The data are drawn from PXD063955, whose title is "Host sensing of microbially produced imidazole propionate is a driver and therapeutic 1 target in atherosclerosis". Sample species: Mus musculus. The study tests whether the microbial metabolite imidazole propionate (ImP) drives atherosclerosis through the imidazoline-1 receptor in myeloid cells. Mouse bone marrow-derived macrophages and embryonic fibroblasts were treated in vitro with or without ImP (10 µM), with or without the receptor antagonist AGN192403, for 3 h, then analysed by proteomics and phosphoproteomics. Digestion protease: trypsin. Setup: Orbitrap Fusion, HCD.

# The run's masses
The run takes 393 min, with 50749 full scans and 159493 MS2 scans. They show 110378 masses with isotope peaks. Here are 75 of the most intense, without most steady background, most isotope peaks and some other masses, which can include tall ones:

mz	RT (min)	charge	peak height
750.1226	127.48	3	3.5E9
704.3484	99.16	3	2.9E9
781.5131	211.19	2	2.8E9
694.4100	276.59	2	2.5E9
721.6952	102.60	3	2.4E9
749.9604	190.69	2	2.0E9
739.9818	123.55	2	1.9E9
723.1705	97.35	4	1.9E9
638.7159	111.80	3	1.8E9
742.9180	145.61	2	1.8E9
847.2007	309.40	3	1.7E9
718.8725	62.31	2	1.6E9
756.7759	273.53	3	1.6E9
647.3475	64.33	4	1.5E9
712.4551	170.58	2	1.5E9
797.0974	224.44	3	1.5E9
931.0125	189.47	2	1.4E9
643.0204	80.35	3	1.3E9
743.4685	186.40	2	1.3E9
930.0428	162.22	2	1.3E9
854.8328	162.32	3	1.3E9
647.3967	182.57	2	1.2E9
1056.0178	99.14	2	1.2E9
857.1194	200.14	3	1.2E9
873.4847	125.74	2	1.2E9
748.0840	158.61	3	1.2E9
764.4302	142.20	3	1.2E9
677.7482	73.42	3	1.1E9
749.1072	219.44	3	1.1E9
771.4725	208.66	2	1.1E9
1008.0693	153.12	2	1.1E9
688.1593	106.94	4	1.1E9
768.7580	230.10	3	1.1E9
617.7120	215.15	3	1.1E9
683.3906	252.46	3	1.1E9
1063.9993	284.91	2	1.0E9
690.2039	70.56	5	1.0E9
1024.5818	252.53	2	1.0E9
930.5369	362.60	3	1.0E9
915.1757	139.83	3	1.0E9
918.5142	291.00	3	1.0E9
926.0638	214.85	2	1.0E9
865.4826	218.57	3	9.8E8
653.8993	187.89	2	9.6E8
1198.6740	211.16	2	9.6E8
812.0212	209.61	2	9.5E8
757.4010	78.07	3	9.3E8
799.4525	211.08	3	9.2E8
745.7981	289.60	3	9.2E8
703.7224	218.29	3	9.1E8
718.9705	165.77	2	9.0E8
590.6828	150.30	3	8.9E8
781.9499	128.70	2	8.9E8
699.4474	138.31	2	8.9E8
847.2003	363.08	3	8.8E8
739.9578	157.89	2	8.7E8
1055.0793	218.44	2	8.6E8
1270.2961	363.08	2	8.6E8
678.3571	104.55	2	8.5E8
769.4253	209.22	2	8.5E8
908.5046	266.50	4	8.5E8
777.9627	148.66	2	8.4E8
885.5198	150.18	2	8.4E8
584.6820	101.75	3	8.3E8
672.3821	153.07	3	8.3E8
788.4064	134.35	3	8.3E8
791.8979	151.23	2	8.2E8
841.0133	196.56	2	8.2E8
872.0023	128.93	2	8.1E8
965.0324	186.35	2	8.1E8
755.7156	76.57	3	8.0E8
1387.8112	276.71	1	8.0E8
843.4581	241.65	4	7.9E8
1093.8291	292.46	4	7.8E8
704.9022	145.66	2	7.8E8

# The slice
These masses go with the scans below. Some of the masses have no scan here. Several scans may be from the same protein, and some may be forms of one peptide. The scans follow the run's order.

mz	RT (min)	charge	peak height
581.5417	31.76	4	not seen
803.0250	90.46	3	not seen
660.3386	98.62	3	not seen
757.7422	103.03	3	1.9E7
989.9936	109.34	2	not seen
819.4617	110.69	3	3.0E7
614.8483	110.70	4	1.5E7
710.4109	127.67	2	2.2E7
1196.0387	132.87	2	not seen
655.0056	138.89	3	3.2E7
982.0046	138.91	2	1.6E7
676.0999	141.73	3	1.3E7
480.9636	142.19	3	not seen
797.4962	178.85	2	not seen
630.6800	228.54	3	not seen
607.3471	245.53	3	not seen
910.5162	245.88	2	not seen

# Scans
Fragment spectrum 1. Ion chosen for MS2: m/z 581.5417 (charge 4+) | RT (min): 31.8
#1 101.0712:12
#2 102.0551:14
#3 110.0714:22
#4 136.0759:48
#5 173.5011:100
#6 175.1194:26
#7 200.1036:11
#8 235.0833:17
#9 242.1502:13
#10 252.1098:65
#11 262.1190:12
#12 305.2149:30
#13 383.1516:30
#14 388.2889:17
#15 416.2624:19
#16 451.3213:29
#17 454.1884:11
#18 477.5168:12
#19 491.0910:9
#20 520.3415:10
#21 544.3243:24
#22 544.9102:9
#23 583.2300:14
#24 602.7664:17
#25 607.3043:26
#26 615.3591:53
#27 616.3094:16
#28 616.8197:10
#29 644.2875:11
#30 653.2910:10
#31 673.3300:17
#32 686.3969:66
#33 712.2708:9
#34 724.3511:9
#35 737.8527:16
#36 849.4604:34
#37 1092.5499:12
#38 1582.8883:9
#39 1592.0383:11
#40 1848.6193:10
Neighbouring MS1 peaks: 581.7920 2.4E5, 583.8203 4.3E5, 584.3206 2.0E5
Peptide call: NHMAEESK[+304.2071]NEYAAQLQR, probability 99%
Fragment matches:
101.07: imm(Q)
102.06: imm(E)
110.07: imm(H)
136.08: imm(Y)
175.12: y1+
200.10: internal AQ
235.08: b2-NH3+
242.15: internal QL
252.11: b2+
305.21: whole tag
383.15: b3+
416.26: y3+
454.19: b4+
520.34: internal SK[+304.2071]
544.32: y4+
583.23: b5+
607.30: b8-H2O++
615.36: y5+
616.31: b8++
673.33: b9++
686.40: y6+
712.27: b6+
737.85: b10++
849.46: y7+
1092.55: y9+

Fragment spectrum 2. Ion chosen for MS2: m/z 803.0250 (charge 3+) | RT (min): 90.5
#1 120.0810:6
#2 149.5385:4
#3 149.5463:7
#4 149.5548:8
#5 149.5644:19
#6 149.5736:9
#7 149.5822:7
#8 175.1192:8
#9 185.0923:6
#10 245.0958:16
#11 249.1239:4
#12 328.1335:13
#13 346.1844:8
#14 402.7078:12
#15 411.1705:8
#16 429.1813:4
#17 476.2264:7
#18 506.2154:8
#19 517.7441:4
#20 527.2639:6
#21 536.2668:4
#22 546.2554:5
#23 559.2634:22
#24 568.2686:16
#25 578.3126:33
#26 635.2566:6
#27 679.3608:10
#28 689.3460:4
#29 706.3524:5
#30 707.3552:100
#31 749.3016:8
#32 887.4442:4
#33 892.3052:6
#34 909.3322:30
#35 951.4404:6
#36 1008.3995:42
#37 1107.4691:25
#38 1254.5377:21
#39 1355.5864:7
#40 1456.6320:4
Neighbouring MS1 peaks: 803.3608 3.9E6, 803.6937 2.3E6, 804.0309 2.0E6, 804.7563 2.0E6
Peptide call: [+304.2071]-SADEPM[+15.9949]TTFVVC[+57.0215]NEC[+57.0215]GNR, probability 99%
Fragment matches:
120.08: imm(F)
175.12: y1+
245.10: y4-NH3++
249.12: internal TF
346.18: y3+
506.22: y4+
578.31: b3+
635.26: y5+
679.36: a4+
689.35: b4-H2O+
707.36: b4+
749.30: y6+
887.44: b6-CH4SO+
892.31: y7-NH3+
909.33: y7+
951.44: b6+
1008.40: y8+
1107.47: y9+
1254.54: y10+
1355.59: y11+
1456.63: y12+

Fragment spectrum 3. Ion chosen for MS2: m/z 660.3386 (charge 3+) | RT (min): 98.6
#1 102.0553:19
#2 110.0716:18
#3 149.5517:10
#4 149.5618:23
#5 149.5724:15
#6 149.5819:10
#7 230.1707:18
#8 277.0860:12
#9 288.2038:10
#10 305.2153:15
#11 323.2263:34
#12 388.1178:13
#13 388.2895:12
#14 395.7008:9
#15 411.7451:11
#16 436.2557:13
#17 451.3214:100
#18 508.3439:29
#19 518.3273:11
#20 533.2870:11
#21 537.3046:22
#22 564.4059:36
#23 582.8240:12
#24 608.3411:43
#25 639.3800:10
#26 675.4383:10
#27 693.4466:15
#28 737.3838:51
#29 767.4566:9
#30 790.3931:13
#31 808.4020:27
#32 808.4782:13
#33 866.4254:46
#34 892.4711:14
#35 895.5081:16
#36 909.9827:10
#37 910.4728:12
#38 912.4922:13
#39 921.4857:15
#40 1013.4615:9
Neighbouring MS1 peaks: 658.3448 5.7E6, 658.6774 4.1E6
Peptide call: [+304.2071]-MTAEEM[+15.9949]ASDELK[+304.2071], probability 99%
Fragment matches:
102.06: imm(E)
277.09: internal EM[+15.9949]
305.22: whole tag
436.26: b1+
451.32: y1+
537.30: b2+
564.41: y2+
608.34: b3+
675.44: y3-H2O+
693.45: y3+
737.38: b4+
808.48: y4+
866.43: b5+
895.51: y5+
1013.46: b6+

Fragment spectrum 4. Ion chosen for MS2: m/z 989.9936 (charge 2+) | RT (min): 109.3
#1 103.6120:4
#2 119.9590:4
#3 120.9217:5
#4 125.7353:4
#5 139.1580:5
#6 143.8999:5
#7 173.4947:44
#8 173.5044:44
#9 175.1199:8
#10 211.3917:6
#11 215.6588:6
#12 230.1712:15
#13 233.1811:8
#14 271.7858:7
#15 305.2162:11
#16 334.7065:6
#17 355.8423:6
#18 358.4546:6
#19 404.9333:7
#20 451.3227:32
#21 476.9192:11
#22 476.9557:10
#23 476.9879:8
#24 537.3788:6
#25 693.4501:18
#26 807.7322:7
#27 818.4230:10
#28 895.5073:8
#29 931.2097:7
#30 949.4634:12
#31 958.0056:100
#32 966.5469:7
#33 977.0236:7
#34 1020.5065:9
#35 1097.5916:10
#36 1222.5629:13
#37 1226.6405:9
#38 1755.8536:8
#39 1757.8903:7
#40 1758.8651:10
Same neutral mass as scan 3, at another charge, but 11 min later. A modification may sit on another residue here, which would move the fragments between the two sites. Recurring here: that scan's y1+, y3+ and y5+.
Peptide call: [+304.2071]-M[+15.9949]TAEEMASDELK[+304.2071], probability 90%
Fragment matches:
305.22: whole tag
451.32: y1+
693.45: y3+
818.42: b5-CH4SO+
895.51: y5+
949.46: b6-CH4SO+
958.01: precursor-CH4SO++
966.55: y6+
1020.51: b7-CH4SO+
1097.59: y7+
1222.56: b9-CH4SO+
1226.64: y8+

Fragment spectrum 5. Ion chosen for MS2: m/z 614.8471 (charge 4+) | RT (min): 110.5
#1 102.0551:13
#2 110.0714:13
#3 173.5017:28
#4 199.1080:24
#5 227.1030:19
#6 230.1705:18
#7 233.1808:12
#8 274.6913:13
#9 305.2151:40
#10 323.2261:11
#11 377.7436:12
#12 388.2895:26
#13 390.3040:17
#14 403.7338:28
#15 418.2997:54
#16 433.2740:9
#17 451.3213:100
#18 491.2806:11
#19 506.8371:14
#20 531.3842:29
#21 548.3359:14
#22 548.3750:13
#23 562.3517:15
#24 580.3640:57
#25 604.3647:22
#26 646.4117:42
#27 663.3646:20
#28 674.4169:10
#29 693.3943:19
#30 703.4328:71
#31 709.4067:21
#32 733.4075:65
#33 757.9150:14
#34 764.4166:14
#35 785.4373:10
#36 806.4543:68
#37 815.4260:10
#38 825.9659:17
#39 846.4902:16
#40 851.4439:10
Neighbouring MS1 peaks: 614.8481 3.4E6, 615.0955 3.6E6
Peptide call: [+304.2071]-LLDGPSTDK[+304.2071]DPEEK[+304.2071], probability 99%
Fragment matches:
102.06: imm(E)
199.11: internal PE-CO
227.10: internal PE
305.22: whole tag
390.30: a1+
403.73: y4++
418.30: b1+
451.32: y1+
531.38: b2+
548.34: internal DK[+304.2071]
562.35: y2-H2O+
580.36: y2+
646.41: b3+
663.36: internal DK[+304.2071]D
703.43: b4+
709.41: y3+
764.42: internal TDK[+304.2071]D
785.44: y8++
806.45: y4+
825.97: b10++

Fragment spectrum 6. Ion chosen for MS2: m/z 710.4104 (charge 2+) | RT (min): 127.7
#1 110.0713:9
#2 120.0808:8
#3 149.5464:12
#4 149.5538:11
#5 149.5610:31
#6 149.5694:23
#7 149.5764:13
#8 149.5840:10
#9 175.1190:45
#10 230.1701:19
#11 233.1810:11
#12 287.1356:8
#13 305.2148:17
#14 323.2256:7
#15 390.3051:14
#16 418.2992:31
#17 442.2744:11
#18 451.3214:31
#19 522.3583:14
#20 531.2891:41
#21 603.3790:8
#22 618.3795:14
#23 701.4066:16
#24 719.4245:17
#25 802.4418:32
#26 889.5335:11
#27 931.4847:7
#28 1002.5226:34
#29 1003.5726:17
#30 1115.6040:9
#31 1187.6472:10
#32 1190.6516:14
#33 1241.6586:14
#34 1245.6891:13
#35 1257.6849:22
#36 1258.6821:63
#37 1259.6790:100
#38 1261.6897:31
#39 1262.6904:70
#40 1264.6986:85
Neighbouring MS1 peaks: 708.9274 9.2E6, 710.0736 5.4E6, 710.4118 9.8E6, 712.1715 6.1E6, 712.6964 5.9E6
Peptide call: [+304.2071]-IAETLGNIER, probability 99%
Fragment matches:
175.12: y1+
287.14: y2-NH3+
305.21: whole tag
390.31: a1+
418.30: b1+
531.29: y4+
618.38: b3+
719.42: b4+
802.44: y7+
889.53: b6+
931.48: y8+
1002.52: y9+
1003.57: b7+

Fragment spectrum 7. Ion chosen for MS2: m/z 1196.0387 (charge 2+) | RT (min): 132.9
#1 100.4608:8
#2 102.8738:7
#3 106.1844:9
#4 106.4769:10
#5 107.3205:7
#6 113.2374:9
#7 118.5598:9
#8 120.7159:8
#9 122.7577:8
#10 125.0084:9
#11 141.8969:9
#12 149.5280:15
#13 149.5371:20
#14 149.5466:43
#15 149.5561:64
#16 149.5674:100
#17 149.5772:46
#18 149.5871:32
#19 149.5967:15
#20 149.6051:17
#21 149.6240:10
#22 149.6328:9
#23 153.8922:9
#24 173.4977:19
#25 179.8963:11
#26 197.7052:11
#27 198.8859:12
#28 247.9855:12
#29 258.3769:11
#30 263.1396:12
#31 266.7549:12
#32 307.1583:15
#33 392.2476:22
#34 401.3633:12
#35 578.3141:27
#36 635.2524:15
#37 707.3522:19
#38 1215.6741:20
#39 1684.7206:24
Relative to scan 2, this peptide measures about 15.99 Da lighter. The peaks in common include scan 2's b3+, b4+ and y5+.
Peptide call: [+304.2071]-SADEPMTTFVVC[+57.0215]NEC[+57.0215]GNR, probability 60%; alternatively none of these, probability 40%
Fragment matches:
392.25: b1+
578.31: b3+
635.25: y5+
707.35: b4+
1684.72: y14+

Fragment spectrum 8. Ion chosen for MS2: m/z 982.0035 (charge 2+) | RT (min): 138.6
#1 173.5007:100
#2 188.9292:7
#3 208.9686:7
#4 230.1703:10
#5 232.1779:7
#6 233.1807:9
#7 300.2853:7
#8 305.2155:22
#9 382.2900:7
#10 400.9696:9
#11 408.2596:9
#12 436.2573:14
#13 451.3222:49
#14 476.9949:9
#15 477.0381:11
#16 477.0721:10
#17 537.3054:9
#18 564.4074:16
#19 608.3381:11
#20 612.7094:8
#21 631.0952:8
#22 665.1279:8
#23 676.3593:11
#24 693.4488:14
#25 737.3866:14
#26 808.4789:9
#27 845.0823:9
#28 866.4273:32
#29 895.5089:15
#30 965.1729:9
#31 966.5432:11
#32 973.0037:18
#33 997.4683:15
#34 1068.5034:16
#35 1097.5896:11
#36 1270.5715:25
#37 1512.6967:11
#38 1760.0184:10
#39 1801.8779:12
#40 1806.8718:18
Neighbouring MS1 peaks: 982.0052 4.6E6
Against scan 4, the neutral mass is about 15.98 Da lighter. The peaks in common include scan 4's y1+, y3+, y5+, y6+ and y7+.
Peptide call: [+304.2071]-MTAEEMASDELK[+304.2071], probability 99%
Fragment matches:
305.22: whole tag
408.26: a1+
436.26: b1+
451.32: y1+
537.31: b2+
564.41: y2+
608.34: b3+
693.45: y3+
737.39: b4+
808.48: y4+
866.43: b5+
895.51: y5+
966.54: y6+
973.00: precursor-H2O++
997.47: b6+
1068.50: b7+
1097.59: y7+
1270.57: b9+
1512.70: b11+

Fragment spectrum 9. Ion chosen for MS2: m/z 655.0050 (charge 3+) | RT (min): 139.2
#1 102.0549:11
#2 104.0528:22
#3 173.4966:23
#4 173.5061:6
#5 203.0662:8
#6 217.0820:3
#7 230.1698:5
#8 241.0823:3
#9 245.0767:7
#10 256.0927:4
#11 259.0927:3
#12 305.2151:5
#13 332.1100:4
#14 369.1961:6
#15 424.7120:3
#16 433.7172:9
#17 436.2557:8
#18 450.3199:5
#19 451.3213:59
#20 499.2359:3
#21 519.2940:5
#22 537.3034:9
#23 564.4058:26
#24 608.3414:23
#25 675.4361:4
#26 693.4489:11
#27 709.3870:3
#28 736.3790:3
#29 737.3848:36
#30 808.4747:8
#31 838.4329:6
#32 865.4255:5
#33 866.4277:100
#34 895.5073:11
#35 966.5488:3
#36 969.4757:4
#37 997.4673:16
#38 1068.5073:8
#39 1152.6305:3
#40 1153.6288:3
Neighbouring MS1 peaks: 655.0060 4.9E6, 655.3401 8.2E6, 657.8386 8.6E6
The same neutral mass as scan 8, at another charge. The peaks in common include scan 8's b6+, b7+, y1+, y2+, y3+, y4+, y5+ and y6+.
Peptide call: [+304.2071]-MTAEEMASDELK[+304.2071], probability 99%
Fragment matches:
102.05: imm(E)
104.05: imm(M)
203.07: internal SD
217.08: internal DE-CO
241.08: internal EE-H2O
245.08: internal DE
259.09: internal EE
305.22: whole tag
332.11: internal SDE
436.26: b1+
451.32: y1+
519.29: b2-H2O+
537.30: b2+
564.41: y2+
608.34: b3+
675.44: y3-H2O+
693.45: y3+
709.39: a4+
737.38: b4+
808.47: y4+
838.43: a5+
866.43: b5+
895.51: y5+
966.55: y6+
969.48: a6+
997.47: b6+
1068.51: b7+

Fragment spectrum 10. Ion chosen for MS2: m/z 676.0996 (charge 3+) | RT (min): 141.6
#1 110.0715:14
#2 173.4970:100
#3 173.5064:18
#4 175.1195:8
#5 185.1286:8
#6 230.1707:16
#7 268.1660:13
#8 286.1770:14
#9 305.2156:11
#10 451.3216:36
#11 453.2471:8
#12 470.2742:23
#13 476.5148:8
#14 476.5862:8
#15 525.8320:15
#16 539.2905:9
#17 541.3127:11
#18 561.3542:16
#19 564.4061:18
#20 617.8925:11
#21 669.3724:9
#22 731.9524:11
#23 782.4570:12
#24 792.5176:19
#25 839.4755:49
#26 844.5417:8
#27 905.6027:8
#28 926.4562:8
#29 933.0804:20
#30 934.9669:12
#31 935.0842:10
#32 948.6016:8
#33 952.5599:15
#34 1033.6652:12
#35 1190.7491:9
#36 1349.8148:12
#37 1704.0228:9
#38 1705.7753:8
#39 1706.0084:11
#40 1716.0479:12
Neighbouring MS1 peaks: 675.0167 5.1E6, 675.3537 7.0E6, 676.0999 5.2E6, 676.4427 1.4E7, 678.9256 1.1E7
Peptide call: [+304.2071]-K[+304.2071]NAAGALDLLK[+304.2071], probability 99%
Fragment matches:
305.22: whole tag
451.32: y1+
525.83: b5++
561.35: b6++
564.41: y2+
617.89: b7++
731.95: b9++
792.52: y4+
905.60: y5+
1033.67: y7+
1349.81: b8+

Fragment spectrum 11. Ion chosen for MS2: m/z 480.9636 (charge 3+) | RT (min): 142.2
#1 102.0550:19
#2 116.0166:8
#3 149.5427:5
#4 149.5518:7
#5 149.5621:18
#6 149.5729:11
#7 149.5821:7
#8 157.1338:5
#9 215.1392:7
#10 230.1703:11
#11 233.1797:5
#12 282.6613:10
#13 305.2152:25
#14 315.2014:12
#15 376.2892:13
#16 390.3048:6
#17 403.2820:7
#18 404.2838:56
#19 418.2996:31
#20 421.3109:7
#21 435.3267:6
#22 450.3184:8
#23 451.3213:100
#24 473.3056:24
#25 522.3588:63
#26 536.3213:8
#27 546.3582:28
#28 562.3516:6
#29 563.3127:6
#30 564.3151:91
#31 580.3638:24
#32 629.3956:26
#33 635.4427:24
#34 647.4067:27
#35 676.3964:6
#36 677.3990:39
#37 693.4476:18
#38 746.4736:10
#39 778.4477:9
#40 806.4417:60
Peptide call: [+304.2071]-VC[+57.0215]LELAK[+304.2071], probability 99%
Fragment matches:
102.06: imm(E)
305.22: whole tag
376.29: a1+
404.28: b1+
451.32: y1+
522.36: y2+
536.32: a2+
564.32: b2+
635.44: y3+
677.40: b3+
746.47: y4-H2O+
778.45: a4+
806.44: b4+

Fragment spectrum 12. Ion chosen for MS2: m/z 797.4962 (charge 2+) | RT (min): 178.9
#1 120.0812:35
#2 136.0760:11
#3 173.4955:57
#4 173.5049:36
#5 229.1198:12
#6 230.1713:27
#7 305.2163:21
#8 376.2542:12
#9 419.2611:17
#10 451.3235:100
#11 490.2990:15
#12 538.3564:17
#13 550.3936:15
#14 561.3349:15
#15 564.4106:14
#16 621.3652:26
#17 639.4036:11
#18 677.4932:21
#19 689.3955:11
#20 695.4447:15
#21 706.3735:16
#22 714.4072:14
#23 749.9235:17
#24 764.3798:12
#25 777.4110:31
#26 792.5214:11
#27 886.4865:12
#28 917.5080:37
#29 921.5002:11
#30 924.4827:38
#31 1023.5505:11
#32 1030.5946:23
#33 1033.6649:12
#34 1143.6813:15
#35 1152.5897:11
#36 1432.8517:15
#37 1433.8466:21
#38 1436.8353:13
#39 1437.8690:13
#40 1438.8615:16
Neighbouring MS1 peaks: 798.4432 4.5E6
Against scan 10, the neutral mass is about 432.30 Da lighter. Shared peaks include scan 10's y1+, y2+, y4+ and y7+. Shifted by that mass: scan 10's b8+ to 917.51 (b7+ here).
Peptide call: [+304.2071]-NAAGALDLLK[+304.2071], probability 99%
Fragment matches:
305.22: whole tag
419.26: b1+
451.32: y1+
490.30: b2+
561.33: b3+
564.41: y2+
677.49: y3+
689.40: b5+
792.52: y4+
917.51: b7+
1030.59: b8+
1033.66: y7+
1143.68: b9+

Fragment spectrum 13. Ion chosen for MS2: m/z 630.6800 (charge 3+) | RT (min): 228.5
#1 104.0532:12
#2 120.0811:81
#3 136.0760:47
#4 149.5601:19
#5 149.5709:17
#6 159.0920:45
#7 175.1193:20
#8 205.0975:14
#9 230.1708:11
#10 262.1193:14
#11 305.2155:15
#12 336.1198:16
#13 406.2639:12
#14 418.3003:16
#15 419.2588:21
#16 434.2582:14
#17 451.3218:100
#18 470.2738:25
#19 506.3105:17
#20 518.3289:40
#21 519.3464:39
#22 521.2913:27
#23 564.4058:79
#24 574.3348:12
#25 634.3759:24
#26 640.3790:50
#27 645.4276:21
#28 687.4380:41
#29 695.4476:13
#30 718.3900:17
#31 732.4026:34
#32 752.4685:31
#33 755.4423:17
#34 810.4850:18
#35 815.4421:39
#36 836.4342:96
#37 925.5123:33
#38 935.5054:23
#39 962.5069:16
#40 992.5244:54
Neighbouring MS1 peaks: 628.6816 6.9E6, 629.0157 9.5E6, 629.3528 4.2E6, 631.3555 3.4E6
Peptide call: [+304.2071]-NVLC[+57.0215]GNIPPDLFAR, probability 99%
Fragment matches:
120.08: imm(F)
175.12: y1+
305.22: whole tag
419.26: b1+
506.31: y4+
518.33: b2+
718.39: y6+
815.44: y7+
962.51: b6+
Probable second peptide in the scan: [+304.2071]-ESISDVGFGMLK[+304.2071], charge 3, m/z 631.02; its peaks: y1+ 451.32, b2+ 521.29, y2+ 564.41, b3+ 634.38, y3+ 695.45, y4+ 752.47, b5+ 836.43, b6+ 935.51, b7+ 992.52

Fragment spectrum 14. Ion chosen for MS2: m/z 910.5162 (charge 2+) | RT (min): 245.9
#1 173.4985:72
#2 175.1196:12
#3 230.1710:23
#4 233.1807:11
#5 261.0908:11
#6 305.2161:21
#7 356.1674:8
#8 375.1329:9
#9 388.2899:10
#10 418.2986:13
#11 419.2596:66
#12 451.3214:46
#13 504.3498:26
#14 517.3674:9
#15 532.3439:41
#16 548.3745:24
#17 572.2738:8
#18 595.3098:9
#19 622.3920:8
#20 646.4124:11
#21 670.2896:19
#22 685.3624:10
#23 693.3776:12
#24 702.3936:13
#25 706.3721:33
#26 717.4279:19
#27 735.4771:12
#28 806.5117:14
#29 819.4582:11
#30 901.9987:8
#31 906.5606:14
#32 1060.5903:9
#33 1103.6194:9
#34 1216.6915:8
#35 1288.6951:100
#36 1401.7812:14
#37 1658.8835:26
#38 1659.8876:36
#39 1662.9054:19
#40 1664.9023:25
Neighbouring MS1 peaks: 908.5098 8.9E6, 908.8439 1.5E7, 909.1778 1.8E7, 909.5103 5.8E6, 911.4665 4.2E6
Peptide call: [+304.2071]-NIPMTLELLQSTR, probability 99%
Fragment matches:
175.12: y1+
305.22: whole tag
419.26: b1+
504.35: a2+
532.34: b2+
572.27: internal PMTLE
685.36: internal PMTLEL
717.43: y6+
902.00: precursor-NH3++
1103.62: b7+
1216.69: b8+
1288.70: y11+
1401.78: y12+

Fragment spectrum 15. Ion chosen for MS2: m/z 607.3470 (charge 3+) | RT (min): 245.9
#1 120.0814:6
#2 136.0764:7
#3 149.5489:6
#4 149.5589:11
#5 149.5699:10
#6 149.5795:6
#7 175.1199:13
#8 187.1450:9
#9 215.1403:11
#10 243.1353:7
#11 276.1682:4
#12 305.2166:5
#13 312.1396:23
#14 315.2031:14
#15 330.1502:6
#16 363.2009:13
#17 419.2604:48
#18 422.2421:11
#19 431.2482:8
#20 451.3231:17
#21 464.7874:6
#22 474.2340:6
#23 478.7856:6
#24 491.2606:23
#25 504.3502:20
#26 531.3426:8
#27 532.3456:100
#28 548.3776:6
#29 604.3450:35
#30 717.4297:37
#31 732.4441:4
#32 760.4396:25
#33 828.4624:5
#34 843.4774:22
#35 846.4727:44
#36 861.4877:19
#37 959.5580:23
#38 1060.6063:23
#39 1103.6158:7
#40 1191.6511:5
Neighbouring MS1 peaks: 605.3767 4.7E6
The same neutral mass as scan 14, at another charge and at about the same time. The peaks in common include scan 14's b1+, b2+, b7+, y1+ and y6+.
Peptide call: [+304.2071]-NIPMTLELLQSTR, probability 99%
Fragment matches:
175.12: y1+
187.15: internal TL-CO
215.14: internal TL
243.14: internal LE
276.17: y2+
305.22: whole tag
312.14: internal PMT-H2O
330.15: internal PMT
363.20: y3+
419.26: b1+
474.23: y4-NH3+
491.26: y4+
504.35: a2+
532.35: b2+
604.35: y5+
717.43: y6+
732.44: a4+
760.44: b4+
828.46: y7-H2O+
843.48: b5-H2O+
846.47: y7+
861.49: b5+
959.56: y8+
1060.61: y9+
1103.62: b7+
1191.65: y10+

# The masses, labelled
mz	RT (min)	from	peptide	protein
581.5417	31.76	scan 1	NHMAEESK[+304.2071]NEYAAQLQR	Trip10
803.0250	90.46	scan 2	[+304.2071]-SADEPM[+15.9949]TTFVVC[+57.0215]NEC[+57.0215]GNR	Tcea1
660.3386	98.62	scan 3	[+304.2071]-MTAEEM[+15.9949]ASDELK[+304.2071]	Tcea1
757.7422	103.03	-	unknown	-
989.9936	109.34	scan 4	[+304.2071]-M[+15.9949]TAEEMASDELK[+304.2071]	Tcea1
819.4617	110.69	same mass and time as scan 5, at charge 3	[+304.2071]-LLDGPSTDK[+304.2071]DPEEK[+304.2071]	Tcea1
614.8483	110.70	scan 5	[+304.2071]-LLDGPSTDK[+304.2071]DPEEK[+304.2071]	Tcea1
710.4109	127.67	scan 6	[+304.2071]-IAETLGNIER	Trip10
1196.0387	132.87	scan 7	[+304.2071]-SADEPMTTFVVC[+57.0215]NEC[+57.0215]GNR (uncertain)	Tcea1, if the peptide is right
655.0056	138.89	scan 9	[+304.2071]-MTAEEMASDELK[+304.2071]	Tcea1
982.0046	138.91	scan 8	[+304.2071]-MTAEEMASDELK[+304.2071]	Tcea1
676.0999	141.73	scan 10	[+304.2071]-K[+304.2071]NAAGALDLLK[+304.2071]	Tcea1
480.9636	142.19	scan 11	[+304.2071]-VC[+57.0215]LELAK[+304.2071]	Trip10
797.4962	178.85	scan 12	[+304.2071]-NAAGALDLLK[+304.2071]	Tcea1
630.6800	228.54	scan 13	[+304.2071]-NVLC[+57.0215]GNIPPDLFAR	Tcea1
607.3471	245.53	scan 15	[+304.2071]-NIPMTLELLQSTR	Tcea1
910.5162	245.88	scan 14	[+304.2071]-NIPMTLELLQSTR	Tcea1

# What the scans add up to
- Scans 1, 6 and 11: 3 peptides of Cdc42-interacting protein 4 (Trip10, Q8CJ53). These scans cover residues 98-104, 180-196 and 447-456 of its 603 residues.
- Scans 2, 3, 4, 5, 8, 9, 10, 12, 13, 14 and 15: 7 peptides of Transcription elongation factor A protein 1 (Tcea1, P10711). These scans cover residues 19-29, 33-45, 76-89, 209-234 and 280-297 of its 301 residues. Scan 7 may belong here too.